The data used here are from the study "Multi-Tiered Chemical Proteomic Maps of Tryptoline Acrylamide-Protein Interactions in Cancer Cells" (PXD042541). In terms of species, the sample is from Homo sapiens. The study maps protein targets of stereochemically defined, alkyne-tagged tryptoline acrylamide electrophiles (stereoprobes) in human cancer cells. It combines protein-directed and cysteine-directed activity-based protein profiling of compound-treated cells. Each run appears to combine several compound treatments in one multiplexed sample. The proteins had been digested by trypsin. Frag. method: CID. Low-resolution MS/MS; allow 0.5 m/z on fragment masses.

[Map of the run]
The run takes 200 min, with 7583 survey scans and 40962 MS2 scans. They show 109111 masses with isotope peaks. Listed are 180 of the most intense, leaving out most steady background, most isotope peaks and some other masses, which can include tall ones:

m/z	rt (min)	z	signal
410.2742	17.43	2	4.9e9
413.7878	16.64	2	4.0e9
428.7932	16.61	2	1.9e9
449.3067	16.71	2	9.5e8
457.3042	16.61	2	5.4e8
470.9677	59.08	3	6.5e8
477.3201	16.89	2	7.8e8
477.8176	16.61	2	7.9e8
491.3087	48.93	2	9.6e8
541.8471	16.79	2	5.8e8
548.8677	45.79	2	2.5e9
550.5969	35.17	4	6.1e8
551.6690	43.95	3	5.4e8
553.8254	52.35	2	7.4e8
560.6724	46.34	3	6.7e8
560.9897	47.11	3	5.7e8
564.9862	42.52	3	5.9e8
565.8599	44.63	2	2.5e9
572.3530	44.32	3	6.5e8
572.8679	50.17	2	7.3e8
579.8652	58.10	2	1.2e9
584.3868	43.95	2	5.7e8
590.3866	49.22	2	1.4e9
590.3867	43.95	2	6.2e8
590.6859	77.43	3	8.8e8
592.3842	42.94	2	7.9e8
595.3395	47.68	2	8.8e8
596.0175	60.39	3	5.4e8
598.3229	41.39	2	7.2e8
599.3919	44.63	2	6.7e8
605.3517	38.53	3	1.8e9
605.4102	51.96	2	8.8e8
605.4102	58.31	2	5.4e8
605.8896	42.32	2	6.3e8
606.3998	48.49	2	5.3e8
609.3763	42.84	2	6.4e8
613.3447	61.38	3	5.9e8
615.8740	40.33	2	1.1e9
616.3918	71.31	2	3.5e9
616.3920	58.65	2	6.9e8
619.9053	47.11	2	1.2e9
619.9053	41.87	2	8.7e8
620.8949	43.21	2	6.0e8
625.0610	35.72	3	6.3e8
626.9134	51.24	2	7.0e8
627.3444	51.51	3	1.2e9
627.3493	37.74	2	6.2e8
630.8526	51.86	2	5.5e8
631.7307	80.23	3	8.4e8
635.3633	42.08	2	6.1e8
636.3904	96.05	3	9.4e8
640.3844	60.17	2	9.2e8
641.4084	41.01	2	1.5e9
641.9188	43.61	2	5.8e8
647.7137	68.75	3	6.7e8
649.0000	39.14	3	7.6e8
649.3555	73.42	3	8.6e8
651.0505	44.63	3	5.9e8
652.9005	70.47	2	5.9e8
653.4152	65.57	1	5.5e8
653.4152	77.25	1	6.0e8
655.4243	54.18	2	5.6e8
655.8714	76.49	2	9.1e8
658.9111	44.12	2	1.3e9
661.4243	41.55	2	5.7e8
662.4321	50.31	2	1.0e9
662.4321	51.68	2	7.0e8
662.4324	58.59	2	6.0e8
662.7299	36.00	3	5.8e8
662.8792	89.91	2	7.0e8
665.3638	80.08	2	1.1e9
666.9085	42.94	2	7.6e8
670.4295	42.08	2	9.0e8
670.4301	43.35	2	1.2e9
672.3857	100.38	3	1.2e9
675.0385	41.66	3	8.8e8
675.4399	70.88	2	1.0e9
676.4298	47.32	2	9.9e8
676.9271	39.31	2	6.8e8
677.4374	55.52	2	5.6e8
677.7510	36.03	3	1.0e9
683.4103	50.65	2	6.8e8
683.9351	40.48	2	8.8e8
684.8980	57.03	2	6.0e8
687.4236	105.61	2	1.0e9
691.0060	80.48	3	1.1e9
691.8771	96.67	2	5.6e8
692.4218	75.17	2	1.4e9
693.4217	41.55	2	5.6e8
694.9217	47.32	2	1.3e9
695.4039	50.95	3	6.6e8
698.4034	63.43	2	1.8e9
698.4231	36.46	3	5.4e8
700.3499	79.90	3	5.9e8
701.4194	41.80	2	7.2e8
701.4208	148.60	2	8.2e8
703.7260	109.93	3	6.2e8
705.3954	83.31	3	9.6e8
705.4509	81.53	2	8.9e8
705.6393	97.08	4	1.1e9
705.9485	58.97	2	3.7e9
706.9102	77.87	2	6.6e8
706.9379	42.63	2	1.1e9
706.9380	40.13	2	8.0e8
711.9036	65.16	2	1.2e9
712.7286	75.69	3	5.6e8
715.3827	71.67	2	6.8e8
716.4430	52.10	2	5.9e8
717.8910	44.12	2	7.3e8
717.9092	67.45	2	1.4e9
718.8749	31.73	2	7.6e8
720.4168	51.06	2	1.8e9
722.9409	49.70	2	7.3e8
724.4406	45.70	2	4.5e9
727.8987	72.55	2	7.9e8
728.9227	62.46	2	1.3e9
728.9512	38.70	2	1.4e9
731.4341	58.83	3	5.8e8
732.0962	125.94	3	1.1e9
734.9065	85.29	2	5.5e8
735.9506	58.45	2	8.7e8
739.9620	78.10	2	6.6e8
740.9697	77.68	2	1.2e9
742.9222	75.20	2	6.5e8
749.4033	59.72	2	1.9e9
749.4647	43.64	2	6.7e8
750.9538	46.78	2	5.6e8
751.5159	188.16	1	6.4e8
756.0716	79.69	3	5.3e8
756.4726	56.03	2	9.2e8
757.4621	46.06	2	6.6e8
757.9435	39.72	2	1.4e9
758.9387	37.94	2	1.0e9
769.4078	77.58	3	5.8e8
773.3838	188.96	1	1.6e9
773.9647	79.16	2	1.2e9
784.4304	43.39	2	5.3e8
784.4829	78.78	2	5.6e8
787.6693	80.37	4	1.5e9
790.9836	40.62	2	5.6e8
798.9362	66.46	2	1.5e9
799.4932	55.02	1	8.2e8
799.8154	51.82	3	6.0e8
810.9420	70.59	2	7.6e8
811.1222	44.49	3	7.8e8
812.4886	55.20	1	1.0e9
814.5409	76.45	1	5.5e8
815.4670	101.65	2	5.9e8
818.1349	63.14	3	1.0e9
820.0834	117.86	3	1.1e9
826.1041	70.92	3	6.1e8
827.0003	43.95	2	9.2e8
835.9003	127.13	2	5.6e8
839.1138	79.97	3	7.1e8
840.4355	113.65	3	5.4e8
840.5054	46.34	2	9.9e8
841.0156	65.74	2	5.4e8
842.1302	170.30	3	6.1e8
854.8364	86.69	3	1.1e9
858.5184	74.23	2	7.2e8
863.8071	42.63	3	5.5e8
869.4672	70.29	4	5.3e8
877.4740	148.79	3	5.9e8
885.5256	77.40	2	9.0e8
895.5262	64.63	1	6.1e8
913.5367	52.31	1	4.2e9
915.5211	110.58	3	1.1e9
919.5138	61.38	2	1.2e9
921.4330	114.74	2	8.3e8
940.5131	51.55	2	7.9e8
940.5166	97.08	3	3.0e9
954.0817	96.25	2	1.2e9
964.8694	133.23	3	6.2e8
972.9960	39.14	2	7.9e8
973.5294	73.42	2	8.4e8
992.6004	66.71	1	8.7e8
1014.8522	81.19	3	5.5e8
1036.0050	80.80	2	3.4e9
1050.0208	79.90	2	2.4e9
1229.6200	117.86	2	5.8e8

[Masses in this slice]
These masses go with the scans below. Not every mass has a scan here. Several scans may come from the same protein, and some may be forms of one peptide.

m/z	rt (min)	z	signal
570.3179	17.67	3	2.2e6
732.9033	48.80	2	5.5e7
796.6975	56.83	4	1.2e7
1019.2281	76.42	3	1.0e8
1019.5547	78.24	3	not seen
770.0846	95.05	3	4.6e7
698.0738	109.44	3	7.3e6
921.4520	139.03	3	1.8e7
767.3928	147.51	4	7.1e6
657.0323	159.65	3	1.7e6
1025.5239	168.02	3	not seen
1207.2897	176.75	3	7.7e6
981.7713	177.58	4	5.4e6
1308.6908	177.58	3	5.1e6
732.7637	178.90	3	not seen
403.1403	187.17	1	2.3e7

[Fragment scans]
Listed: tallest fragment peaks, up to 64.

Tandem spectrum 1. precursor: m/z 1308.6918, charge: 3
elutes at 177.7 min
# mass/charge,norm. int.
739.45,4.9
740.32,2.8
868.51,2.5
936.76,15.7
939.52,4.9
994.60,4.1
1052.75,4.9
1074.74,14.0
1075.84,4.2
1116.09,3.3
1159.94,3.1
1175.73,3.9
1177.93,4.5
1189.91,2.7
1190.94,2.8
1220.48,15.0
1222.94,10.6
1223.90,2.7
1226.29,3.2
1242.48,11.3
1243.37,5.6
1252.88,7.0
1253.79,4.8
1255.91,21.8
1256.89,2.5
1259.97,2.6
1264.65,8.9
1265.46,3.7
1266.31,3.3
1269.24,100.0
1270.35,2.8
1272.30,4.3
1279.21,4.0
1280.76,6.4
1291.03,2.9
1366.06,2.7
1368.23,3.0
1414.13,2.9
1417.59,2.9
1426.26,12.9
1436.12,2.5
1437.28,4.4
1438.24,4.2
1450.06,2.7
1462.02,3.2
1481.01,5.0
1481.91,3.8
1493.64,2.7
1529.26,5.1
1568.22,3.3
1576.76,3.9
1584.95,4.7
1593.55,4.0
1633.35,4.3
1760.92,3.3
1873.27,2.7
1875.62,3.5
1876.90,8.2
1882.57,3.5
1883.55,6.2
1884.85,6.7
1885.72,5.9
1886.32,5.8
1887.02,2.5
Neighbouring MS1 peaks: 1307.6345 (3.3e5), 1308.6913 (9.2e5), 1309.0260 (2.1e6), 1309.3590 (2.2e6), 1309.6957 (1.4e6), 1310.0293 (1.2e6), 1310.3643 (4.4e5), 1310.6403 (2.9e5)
Rank 1: [TMTpro]-TAFDEAIAELDTLNEDSYK[TMTpro]DSTLIMQLLR (probable, 90%)
Matched peaks:
b4+ 739.45
b4+ isotope 740.32
b5+ 868.51
y13++ 936.76
b6+ 939.52
b7+ 1052.75
y9+ 1074.74
y9+ isotope 1075.84
y10+ 1189.91
y18++ 1222.94
b9+ 1252.88
b9+ isotope 1253.79
b11+ 1481.01
b11+ isotope 1481.91
y23++ 1493.64
y25++ 1593.55
b28++ 1875.62

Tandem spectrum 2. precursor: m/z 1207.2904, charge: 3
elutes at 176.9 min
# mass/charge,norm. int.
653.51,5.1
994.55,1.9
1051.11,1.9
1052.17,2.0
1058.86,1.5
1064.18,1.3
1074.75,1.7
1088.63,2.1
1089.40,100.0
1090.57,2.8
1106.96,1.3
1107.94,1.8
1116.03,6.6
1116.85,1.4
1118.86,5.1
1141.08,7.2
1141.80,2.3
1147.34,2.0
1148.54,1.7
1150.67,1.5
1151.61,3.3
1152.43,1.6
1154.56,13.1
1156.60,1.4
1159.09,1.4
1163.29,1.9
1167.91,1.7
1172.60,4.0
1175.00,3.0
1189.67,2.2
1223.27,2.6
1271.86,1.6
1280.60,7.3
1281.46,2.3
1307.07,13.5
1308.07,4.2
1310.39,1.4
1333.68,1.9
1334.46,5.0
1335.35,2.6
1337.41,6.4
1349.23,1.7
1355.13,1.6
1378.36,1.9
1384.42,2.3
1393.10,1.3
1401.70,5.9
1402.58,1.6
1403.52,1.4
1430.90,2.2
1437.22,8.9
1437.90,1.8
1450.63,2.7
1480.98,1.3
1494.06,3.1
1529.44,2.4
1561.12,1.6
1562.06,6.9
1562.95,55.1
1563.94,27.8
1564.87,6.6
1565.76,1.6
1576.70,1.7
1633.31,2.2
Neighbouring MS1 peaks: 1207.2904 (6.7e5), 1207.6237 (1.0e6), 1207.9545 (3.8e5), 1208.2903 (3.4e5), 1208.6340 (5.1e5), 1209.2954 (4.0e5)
Rank 1: TAFDEAIAELDTLNEDSYK[TMTpro]DSTLIMQLLR (favoured, 70%)
Matched peaks:
y10+ 1189.67
y22++ 1437.22

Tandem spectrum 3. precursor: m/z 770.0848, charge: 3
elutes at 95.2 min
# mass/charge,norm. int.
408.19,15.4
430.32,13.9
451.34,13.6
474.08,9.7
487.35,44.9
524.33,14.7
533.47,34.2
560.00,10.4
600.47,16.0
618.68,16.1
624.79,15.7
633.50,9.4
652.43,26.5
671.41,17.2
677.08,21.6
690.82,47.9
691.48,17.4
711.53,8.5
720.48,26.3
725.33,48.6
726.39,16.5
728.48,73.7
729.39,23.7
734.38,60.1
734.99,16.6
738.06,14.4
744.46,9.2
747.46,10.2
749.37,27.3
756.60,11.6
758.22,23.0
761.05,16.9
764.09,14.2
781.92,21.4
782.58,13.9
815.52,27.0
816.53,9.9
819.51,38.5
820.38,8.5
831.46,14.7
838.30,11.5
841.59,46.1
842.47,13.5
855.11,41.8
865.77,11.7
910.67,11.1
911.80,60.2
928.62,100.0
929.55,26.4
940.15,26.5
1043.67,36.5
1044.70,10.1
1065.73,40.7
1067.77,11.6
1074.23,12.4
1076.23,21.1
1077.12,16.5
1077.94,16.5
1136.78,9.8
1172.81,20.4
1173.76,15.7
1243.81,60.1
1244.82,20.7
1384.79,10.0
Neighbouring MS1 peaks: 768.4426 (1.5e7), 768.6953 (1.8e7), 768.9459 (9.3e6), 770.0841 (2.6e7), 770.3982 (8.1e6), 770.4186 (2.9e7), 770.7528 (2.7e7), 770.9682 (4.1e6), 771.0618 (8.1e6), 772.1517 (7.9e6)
Rank 1: [TMTpro]-AYLYLDEAHSIGALGPTGR (secure, 99%)
Matched peaks:
y4+ 430.32
y5+ 487.35
y11++ 533.47
y12-H2O++ 560.00
y6+ 600.47
y13++ 633.50
b3+ 652.43
y7+ 671.41
y14++ or b9++ 690.82
y8+ 728.48
y8+ isotope 729.39
b10++ 734.38
y15++ 747.46
b4+ 815.52
b4+ isotope 816.53
b12++ 819.51
y9+ 841.59
y9+ isotope 842.47
b13++ 855.11
b5-H2O+ 910.67
b14++ 911.80
y10+ or b5+ 928.62
b15++ 940.15
b6+ 1043.67
b6+ isotope 1044.70
y11+ 1065.73
b18++ 1067.77
y12+ 1136.78
b7+ 1172.81
b7+ isotope 1173.76
b8+ 1243.81
b8+ isotope 1244.82

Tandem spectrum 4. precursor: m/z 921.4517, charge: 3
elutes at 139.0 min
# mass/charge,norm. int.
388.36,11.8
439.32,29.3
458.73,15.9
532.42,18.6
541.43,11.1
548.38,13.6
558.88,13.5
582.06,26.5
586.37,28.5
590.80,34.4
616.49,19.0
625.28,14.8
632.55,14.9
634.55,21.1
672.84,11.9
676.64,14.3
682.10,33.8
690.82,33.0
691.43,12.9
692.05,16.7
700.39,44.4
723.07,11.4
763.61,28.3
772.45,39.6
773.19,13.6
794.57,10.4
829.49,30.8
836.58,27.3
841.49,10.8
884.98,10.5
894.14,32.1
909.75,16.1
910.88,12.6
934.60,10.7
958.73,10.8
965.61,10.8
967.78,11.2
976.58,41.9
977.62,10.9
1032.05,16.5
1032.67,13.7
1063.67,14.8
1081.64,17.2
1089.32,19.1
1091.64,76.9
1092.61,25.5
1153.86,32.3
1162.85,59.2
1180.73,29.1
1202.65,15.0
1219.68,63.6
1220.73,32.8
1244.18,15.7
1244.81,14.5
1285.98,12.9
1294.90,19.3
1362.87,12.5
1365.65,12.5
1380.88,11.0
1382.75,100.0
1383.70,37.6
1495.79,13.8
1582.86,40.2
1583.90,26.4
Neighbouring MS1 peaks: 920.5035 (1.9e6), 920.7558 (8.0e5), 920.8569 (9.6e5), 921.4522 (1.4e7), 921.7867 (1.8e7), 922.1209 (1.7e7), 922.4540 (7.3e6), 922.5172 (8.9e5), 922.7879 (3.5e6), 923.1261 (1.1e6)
Rank 1: EEQK[TMTpro]DFVSLYQDFENFYTR (secure, 99%)
Matched peaks:
y3+ 439.32
b6++ 541.43
y4+ 586.37
b7++ 590.80
b8++ 634.55
b9-H2O++ 682.10
b9++ 690.82
y5+ 700.39
b10-H2O++ 763.61
b10++ 772.45
y6+ 829.49
b11++ 836.58
y13++ 841.49
b12++ 894.14
b5+ 934.60
b13-H2O++ 958.73
b13++ 967.78
y7+ 976.58
y7+ isotope 977.62
b14++ 1032.05
b6-H2O+ 1063.67
b6+ 1081.64
b15++ 1089.32
y8+ 1091.64
y8+ isotope 1092.61
b16-H2O++ 1153.86
b16++ 1162.85
b7+ 1180.73
y9-NH3+ 1202.65
y9+ 1219.68
y9+ isotope 1220.73
b18++ 1294.90
b9-H2O+ 1362.87
y10-NH3+ 1365.65
b9+ 1380.88
y10+ 1382.75
y10+ isotope 1383.70
y11+ 1495.79
y12+ 1582.86
y12+ isotope 1583.90

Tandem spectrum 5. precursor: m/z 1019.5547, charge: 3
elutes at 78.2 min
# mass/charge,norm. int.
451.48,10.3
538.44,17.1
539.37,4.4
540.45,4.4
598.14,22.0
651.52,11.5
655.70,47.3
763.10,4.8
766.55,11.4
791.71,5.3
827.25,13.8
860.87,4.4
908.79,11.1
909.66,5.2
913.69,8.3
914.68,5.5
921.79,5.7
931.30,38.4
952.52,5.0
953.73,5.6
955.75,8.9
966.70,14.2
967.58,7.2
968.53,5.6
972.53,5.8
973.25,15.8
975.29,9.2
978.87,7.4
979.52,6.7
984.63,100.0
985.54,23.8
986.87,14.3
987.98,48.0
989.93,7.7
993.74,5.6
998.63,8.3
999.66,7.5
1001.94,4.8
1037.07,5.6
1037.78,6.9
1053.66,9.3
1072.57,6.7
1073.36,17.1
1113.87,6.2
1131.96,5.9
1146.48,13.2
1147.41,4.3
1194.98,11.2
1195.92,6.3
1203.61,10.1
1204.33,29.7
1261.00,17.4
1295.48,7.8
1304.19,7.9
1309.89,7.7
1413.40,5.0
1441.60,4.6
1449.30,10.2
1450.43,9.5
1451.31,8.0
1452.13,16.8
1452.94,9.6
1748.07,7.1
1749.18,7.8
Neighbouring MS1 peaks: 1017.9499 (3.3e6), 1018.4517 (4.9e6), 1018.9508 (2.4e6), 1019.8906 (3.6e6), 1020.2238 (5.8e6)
Rank 1: [TMTpro]-K[TMTpro]QTIDN[Deamidated]SQGAYQEAFDISK[TMTpro] (favoured, 80%) / [TMTpro]-K[TMTpro]Q[Deamidated]TIDNSQGAYQEAFDISK[TMTpro] (outside chance, 15%)
Same sequence; the site is what is uncertain.
Matched peaks (best match):
y1+ 451.48
y2+ 538.44
y2+ isotope 539.37
b4++ 540.45
b5++ 598.14
y3+ 651.52
b6++ 655.70
b8++ 763.10
y4+ 766.55
b9++ 791.71
b10++ 827.25
b11++ 908.79
y5+ 913.69
y5+ isotope 914.68
b3+ 966.70
b12++ 972.53
y6+ 984.63
y6+ isotope 985.54
b14++ 1072.57
b15++ 1146.48
b16++ 1203.61
b6+ 1309.89
y13+ 1748.07
y13+ isotope 1749.18

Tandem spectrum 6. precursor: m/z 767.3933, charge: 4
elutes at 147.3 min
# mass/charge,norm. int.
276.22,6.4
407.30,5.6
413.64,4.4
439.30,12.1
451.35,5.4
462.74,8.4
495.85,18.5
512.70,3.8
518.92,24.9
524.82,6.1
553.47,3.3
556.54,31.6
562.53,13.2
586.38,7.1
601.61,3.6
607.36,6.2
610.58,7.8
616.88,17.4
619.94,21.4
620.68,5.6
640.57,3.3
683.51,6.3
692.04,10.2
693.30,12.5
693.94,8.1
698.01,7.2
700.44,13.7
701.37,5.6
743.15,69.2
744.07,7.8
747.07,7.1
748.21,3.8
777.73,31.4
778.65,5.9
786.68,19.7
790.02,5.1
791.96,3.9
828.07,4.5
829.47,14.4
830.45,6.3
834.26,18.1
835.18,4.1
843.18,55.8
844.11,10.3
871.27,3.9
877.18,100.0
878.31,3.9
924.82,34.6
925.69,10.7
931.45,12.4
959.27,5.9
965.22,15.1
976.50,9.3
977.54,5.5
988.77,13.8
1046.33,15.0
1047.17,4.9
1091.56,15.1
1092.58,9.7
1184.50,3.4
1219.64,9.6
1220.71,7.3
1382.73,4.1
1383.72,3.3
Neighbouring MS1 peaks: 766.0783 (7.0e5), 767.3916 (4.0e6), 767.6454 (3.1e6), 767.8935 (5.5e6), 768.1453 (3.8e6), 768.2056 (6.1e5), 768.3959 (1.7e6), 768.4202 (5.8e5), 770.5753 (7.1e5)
Relative to scan 4, the neutral mass is about 304.21 Da heavier. Shared peaks include that scan's y3+, y4+, y5+, y6+, y7+, y8+, y9+ and y10+. Moved by the same mass, divided by the ion's charge: that scan's b6++ to 693.30, b7++ to 743.15, b8++ to 786.68, b9++ to 843.18, b10++ to 924.82.
Rank 1: [TMTpro]-EEQK[TMTpro]DFVSLYQDFENFYTR (secure, 99%)
Matched peaks:
y2+ 276.22
y3+ 439.30
b4++ 562.53
y4+ 586.38
y9++ 610.58
b5++ 619.94
y10++ 692.04
b6++ 693.30
y5+ 700.44
y5+ isotope 701.37
b7++ 743.15
b8-H2O++ 777.73
b8++ 786.68
y12++ 791.96
y6+ 829.47
y6+ isotope 830.45
b9-H2O++ 834.26
b9++ 843.18
b10++ 924.82
y7+ 976.50
y7+ isotope 977.54
b11++ 988.77
b12++ 1046.33
y8+ 1091.56
y8+ isotope 1092.58
b14++ 1184.50
y9+ 1219.64
y10+ 1382.73
y10+ isotope 1383.72

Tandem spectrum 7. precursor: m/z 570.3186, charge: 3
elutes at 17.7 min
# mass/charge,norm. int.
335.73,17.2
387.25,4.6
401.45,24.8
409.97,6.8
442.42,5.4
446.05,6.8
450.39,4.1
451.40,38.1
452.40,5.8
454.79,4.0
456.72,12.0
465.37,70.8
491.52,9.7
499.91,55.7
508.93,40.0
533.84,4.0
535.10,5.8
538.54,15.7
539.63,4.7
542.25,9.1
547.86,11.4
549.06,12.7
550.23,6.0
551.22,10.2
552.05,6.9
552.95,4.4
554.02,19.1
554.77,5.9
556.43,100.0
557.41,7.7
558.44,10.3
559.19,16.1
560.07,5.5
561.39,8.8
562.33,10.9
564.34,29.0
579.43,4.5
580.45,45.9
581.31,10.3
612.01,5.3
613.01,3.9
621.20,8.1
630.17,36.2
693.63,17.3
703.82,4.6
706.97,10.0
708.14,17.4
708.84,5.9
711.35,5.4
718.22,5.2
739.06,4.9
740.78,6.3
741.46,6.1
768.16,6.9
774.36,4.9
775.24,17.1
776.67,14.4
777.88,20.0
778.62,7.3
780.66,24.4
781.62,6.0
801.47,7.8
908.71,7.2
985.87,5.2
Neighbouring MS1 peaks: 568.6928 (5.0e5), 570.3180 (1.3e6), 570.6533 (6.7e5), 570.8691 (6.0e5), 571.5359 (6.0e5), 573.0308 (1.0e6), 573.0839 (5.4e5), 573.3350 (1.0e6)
Rank 1: [TMTpro]-HNNMQSLEK[TMTpro] (secure, 99%)
Matched peaks:
b3++ 335.73
b4++ 401.45
b1+ 442.42
y1+ 451.40
y1+ isotope 452.40
y5++ 454.79
b5++ 465.37
b6-H2O++ 499.91
b6++ 508.93
b2+ 556.43
b2+ isotope 557.41
y2+ 580.45
y2+ isotope 581.31
b8++ 630.17
y3+ 693.63
y4+ 780.66
y4+ isotope 781.62
b4+ 801.47
y5+ 908.71

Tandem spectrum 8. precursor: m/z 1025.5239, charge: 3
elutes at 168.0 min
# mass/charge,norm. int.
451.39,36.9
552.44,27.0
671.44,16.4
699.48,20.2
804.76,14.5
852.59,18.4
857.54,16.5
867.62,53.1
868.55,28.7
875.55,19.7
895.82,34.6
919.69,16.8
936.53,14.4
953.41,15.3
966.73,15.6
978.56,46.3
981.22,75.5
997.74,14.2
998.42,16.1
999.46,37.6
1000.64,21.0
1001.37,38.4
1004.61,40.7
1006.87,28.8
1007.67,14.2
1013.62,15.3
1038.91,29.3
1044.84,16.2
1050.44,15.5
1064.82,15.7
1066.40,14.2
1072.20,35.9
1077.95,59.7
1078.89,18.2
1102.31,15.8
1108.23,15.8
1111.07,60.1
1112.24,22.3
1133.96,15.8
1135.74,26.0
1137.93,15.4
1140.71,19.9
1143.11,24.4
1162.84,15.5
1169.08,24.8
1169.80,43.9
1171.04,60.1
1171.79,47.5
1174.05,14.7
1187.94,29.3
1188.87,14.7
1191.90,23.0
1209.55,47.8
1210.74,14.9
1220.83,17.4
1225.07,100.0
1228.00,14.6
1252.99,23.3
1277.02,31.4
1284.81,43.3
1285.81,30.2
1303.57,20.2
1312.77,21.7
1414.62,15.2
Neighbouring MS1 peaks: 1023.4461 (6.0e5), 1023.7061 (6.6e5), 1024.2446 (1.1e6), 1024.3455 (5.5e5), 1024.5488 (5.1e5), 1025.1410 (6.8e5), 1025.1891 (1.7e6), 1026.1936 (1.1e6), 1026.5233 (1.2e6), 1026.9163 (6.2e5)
Rank 1: [TMTpro]-GVVEYFGLDPEDVDVMM[Oxidation]GTFTK[TMTpro] at M+1 (probable, 85%)
Matched peaks:
y1+ 451.39
y2+ 552.44
b4-H2O+ 671.44
y3+ 699.48
b5+ 852.59
y5+ 857.54
y13++ 895.82
y14++ 953.41
b6+ 999.46
b6+ isotope 1000.64
y6+ 1004.61
y7+ 1135.74
b18++ 1137.93
b8+ 1169.80
b9+ 1284.81
b9+ isotope 1285.81

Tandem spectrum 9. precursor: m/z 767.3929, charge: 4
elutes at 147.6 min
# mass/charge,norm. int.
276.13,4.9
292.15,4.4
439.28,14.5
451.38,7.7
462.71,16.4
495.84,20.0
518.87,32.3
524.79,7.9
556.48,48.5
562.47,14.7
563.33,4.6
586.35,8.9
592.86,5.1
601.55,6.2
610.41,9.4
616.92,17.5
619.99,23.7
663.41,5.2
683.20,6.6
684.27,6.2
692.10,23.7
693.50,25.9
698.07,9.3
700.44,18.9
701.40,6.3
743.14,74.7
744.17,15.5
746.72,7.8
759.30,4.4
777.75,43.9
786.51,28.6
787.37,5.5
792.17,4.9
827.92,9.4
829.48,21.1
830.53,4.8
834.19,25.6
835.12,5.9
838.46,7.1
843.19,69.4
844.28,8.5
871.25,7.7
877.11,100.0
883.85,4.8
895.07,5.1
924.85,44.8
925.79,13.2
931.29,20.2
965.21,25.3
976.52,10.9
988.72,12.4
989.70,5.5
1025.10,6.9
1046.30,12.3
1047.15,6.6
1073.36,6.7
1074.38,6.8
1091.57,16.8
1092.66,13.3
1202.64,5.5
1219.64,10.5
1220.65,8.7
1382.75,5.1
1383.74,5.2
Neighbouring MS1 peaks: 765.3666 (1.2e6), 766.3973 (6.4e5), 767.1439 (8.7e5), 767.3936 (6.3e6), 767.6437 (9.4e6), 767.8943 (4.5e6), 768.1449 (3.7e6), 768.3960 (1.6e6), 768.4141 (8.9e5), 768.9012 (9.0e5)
Same precursor as scan 6 and at about the same time. The peaks in common include that scan's y6+, y7+, y8+, y9+, y9++, y10+, y10++ and y12++.
Rank 1: [TMTpro]-EEQK[TMTpro]DFVSLYQDFENFYTR (secure, 99%)
Matched peaks:
y2+ 276.13
y3+ 439.28
b4++ 562.47
y4+ 586.35
y9++ 610.41
b5++ 619.99
a3+ 663.41
y10++ 692.10
b6++ 693.50
y5+ 700.44
y5+ isotope 701.40
b7++ 743.14
b8++ 786.51
y12++ 792.17
y6+ 829.48
y6+ isotope 830.53
b9-H2O++ 834.19
b9++ 843.19
b10++ 924.85
y7+ 976.52
b11++ 988.72
b12++ 1046.30
y8+ 1091.57
y8+ isotope 1092.66
y9-NH3+ 1202.64
y9+ 1219.64
y9+ isotope 1220.65
y10+ 1382.75
y10+ isotope 1383.74

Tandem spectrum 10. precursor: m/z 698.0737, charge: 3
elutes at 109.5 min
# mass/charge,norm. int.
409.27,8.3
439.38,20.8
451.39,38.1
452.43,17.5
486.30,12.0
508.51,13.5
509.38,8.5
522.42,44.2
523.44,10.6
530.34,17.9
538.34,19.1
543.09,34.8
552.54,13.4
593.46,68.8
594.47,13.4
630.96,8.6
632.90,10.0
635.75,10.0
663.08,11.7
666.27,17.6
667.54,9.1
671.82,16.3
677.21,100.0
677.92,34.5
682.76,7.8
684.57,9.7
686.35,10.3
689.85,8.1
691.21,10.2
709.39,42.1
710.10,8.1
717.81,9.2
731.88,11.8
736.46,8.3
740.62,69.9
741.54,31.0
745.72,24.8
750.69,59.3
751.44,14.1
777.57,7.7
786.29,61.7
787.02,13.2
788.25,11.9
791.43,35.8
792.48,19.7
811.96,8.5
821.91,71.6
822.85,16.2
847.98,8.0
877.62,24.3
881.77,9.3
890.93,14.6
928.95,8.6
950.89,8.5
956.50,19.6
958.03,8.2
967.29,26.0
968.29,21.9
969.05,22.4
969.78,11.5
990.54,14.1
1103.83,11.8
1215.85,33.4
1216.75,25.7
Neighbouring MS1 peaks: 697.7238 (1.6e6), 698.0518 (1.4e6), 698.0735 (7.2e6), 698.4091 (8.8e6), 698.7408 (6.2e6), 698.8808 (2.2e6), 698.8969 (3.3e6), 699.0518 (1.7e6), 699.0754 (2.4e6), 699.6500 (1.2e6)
Rank 1: [TMTpro]-DEELPTLLHFAAK[TMTpro] (secure, 99%)
Matched peaks:
y5++ 439.38
y1+ 451.39
b6-H2O++ 486.30
y2+ 522.42
y2+ isotope 523.44
b7-H2O++ 543.09
y7++ 552.54
y3+ 593.46
y3+ isotope 594.47
b9++ 677.21
y4+ 740.62
y4+ isotope 741.54
b10++ 750.69
b11++ 786.29
b4+ 791.43
b4+ isotope 792.48
b12++ 821.91
y5+ 877.62
y7+ 1103.83
b8+ 1215.85
b8+ isotope 1216.75

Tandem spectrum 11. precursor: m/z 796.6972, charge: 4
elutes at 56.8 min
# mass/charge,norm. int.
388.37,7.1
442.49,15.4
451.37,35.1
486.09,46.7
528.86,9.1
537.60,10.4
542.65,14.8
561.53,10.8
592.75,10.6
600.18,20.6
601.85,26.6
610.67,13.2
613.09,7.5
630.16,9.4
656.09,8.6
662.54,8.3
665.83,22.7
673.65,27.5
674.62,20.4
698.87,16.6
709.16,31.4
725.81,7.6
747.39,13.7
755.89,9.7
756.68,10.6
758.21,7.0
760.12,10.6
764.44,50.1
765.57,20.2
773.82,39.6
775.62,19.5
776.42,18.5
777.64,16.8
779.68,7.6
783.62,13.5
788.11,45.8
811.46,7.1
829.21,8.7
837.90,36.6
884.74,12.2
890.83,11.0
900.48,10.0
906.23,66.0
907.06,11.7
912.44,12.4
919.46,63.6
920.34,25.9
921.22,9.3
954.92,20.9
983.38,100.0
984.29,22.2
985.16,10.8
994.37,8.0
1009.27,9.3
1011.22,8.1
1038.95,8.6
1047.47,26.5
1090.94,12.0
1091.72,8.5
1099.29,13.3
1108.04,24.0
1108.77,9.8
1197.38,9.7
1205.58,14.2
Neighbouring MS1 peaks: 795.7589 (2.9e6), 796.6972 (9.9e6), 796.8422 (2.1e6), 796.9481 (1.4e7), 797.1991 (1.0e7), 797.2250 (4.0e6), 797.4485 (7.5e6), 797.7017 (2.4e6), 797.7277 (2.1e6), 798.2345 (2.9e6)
Rank 1: K[TMTpro]QTIDNSQGAYQEAFDISK[TMTpro]K[TMTpro] (secure, 99%)
Matched peaks:
b4++ 388.37
y2++ 442.49
y1+ 451.37
y3++ 486.09
b2+ 561.53
y10+++ 613.09
b3+ 662.54
y7++ 709.16
b11++ 755.89
y8++ 773.82
b4+ 775.62
b13++ 884.74
y10++ 919.46
y11++ 954.92
y12++ 983.38
y13++ 1047.47
y14++ 1090.94
b17++ 1108.04
y16++ 1205.58

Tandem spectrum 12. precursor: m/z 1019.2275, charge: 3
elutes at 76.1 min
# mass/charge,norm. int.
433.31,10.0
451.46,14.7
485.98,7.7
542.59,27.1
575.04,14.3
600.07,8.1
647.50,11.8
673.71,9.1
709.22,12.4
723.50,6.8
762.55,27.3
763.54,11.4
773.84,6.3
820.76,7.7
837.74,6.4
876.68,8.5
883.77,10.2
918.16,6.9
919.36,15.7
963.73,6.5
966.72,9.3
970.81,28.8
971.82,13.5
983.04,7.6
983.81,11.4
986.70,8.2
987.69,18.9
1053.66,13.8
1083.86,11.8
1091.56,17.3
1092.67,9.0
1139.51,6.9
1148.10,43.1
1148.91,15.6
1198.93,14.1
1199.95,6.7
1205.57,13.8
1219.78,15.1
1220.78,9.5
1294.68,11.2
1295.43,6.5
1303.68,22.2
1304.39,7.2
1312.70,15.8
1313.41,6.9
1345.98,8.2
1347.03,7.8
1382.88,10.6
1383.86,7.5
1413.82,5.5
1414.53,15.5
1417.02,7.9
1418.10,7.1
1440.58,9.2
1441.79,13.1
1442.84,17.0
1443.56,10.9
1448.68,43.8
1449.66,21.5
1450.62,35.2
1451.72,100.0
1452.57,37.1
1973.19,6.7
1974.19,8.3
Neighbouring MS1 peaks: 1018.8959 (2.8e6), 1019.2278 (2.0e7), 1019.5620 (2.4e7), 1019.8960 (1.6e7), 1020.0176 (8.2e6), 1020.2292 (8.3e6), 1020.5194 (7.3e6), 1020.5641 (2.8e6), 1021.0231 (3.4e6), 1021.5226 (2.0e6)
Relative to scan 11, the neutral mass is about 128.10 Da lighter. Recurring here: scan 11's y1+, y3++, y7++, y8++, y10++, y12++ and y16++. Moved by the same mass, divided by the ion's charge: scan 11's b2+ to 433.31 (b1+ here), b4+ to 647.50 (b3+ here), b13++ to 820.76 (b12++ here).
Rank 1: [TMTpro]-QTIDNSQGAYQEAFDISK[TMTpro]K[TMTpro] (secure, 99%)
Matched peaks:
b1+ 433.31
y1+ 451.46
y3++ 485.98
y4++ 542.59
b8++ 575.04
y5++ 600.07
b3+ 647.50
y6++ 673.71
y7++ 709.22
b4+ 762.55
b4+ isotope 763.54
y8++ 773.84
b12++ 820.76
y9++ 837.74
b5+ 876.68
y2+ 883.77
y10++ 919.36
b6+ 963.73
y3+ 970.81
y3+ isotope 971.82
y12++ 983.04
y4+ 1083.86
b7+ 1091.56
b7+ isotope 1092.67
y15++ 1148.10
y5+ 1198.93
y5+ isotope 1199.95
y16++ 1205.57
b9+ 1219.78
b9+ isotope 1220.78
y6+ 1345.98
y6+ isotope 1347.03
b10+ 1382.88
b10+ isotope 1383.86
y7+ 1417.02
y7+ isotope 1418.10
b15+ 1973.19
b15+ isotope 1974.19

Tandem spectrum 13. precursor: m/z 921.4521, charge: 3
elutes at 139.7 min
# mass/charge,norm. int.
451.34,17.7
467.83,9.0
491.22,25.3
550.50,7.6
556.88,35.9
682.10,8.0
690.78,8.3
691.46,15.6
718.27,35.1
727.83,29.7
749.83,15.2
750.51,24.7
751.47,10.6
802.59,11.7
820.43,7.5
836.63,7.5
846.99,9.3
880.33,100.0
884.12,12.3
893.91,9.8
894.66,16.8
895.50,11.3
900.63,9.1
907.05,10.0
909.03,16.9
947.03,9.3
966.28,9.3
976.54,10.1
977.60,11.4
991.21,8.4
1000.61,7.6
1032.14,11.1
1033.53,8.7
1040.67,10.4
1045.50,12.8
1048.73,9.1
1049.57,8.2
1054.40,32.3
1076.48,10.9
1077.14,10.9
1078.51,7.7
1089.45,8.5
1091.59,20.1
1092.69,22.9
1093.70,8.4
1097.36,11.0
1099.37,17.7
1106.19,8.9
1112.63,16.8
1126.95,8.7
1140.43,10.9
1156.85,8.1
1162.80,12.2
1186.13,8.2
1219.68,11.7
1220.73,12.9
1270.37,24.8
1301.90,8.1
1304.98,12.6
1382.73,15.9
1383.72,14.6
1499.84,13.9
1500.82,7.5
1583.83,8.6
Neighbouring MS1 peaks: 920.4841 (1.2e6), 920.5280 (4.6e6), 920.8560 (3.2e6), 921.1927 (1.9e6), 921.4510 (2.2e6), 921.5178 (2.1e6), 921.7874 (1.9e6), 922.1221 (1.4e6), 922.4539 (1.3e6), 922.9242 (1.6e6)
The same precursor as scan 4. The peaks in common include that scan's b12++, b14++, b15++, b16++, y7+, y8+, y9+ and y10+.
Rank 1: EEQK[TMTpro]DFVSLYQDFENFYTR (favoured, 70%)
Matched peaks:
b5++ 467.83
b9++ 690.78
b11++ 836.63
b12++ 893.91
y7+ 976.54
b14++ 1032.14
b15++ 1089.45
y8+ 1091.59
b16++ 1162.80
y9+ 1219.68
y10+ 1382.73
y10+ isotope 1383.72

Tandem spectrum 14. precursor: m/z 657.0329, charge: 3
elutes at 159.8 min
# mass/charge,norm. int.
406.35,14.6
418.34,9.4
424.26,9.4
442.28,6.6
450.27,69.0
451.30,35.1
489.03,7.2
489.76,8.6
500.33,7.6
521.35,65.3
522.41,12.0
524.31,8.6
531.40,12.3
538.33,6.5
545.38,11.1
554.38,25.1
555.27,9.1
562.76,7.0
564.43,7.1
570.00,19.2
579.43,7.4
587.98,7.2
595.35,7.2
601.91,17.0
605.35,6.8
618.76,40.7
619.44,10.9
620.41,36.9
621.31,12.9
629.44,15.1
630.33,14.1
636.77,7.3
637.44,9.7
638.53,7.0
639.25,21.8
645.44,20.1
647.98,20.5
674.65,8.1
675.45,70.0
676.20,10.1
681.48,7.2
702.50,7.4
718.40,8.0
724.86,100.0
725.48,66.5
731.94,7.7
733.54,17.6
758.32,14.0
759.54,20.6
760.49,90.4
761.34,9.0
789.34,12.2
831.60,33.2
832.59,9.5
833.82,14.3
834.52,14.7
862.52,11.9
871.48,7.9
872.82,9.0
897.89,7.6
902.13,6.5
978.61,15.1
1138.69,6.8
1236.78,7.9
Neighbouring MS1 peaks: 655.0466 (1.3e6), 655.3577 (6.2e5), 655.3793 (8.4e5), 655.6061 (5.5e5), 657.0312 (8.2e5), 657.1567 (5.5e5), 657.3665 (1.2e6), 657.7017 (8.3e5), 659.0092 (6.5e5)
Rank 1: [TMTpro]-LLNN[Deamidated]AFEELVAFQR (probable, 85%) / [TMTpro]-LLN[Deamidated]NAFEELVAFQR (outside chance, 5%)
Same sequence; the site is what is uncertain.
Matched peaks (best match):
b1+ 418.34
y3+ 450.27
y4+ 521.35
y4+ isotope 522.41
b2+ 531.40
b7-H2O++ 545.38
b7++ 554.38
y9++ 570.00
y10++ 605.35
b8++ 618.76
y5+ 620.41
y5+ isotope 621.31
b3+ 645.44
b9++ 675.45
b10++ 724.86
y6+ 733.54
b4+ or b11++ 760.49
b5+ 831.60
b5+ isotope 832.59
y7+ 862.52
b6+ 978.61
y9+ 1138.69
b8+ 1236.78

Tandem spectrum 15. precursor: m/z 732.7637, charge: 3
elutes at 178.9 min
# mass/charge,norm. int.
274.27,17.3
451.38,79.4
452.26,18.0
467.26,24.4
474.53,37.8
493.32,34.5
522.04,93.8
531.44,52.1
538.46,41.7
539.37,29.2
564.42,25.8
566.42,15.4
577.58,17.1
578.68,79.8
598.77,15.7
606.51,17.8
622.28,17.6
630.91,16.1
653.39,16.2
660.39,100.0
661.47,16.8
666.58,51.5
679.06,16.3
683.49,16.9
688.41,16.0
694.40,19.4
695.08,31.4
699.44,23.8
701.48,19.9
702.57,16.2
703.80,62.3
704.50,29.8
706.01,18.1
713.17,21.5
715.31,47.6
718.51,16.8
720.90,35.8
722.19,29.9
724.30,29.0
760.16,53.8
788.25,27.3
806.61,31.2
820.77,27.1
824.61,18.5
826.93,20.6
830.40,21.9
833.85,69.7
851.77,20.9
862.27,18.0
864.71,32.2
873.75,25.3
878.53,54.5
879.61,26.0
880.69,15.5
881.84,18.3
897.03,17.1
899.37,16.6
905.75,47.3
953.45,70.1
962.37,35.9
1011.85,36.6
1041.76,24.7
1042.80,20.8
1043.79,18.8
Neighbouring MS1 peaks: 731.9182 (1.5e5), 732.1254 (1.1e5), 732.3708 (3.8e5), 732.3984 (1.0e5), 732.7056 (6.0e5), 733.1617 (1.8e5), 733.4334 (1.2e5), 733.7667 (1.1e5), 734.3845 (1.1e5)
Rank 1: [TMTpro]-ILILVEGIYSMEGSIVR (secure, 99%)
Matched peaks:
y2+ 274.27
y4+ 474.53
y5+ or b2+ 531.44
b8++ 578.68
y11++ 606.51
y6+ 660.39
y6+ isotope 661.47
b10++ 703.80
b11-H2O++ 760.16
b12-H2O++ or y15-H2O++ 824.61
b12++ or y15++ 833.85
b13++ 862.27
y8+ 878.53
y8+ isotope 879.61
b14++ 905.75
b15++ 962.37
b16++ 1011.85

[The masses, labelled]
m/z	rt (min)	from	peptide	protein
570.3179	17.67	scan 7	[TMTpro]-HNNMQSLEK[TMTpro]	SPTLC2
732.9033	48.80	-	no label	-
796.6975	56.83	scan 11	K[TMTpro]QTIDNSQGAYQEAFDISK[TMTpro]K[TMTpro]	YWHAQ
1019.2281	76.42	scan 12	[TMTpro]-QTIDNSQGAYQEAFDISK[TMTpro]K[TMTpro]	YWHAQ
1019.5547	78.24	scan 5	[TMTpro]-K[TMTpro]QTIDN[Deamidated]SQGAYQEAFDISK[TMTpro] (site uncertain)	YWHAQ
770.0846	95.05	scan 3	[TMTpro]-AYLYLDEAHSIGALGPTGR	SPTLC2
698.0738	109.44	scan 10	[TMTpro]-DEELPTLLHFAAK[TMTpro]	PIK3AP1
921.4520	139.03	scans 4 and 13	EEQK[TMTpro]DFVSLYQDFENFYTR	SPTLC2
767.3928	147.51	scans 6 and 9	[TMTpro]-EEQK[TMTpro]DFVSLYQDFENFYTR	SPTLC2
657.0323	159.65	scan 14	[TMTpro]-LLNN[Deamidated]AFEELVAFQR (site uncertain)	MCM3
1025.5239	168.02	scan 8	[TMTpro]-GVVEYFGLDPEDVDVMM[Oxidation]GTFTK[TMTpro] at M+1	SPTLC2
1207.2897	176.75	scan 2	TAFDEAIAELDTLNEDSYK[TMTpro]DSTLIMQLLR (uncertain)	YWHAQ, if the peptide is right
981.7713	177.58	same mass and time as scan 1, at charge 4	[TMTpro]-TAFDEAIAELDTLNEDSYK[TMTpro]DSTLIMQLLR	YWHAQ
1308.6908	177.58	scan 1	[TMTpro]-TAFDEAIAELDTLNEDSYK[TMTpro]DSTLIMQLLR	YWHAQ
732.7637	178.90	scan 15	[TMTpro]-ILILVEGIYSMEGSIVR	SPTLC2
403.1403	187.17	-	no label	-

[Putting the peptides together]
- Scans 1, 5, 11 and 12: 4 peptides of 14-3-3 protein theta (YWHAQ, P27348). These scans cover residues 139-158 and 194-222 of its 245 residues. Scan 2 may belong here too.
- Scans 3, 4, 6, 7, 8, 9 and 15: 5 peptides of Serine palmitoyltransferase 2 (SPTLC2, O15270). These scans cover residues 106-124, 282-290, 310-326 and 339-379 of its 562 residues. Scan 13 may belong here too.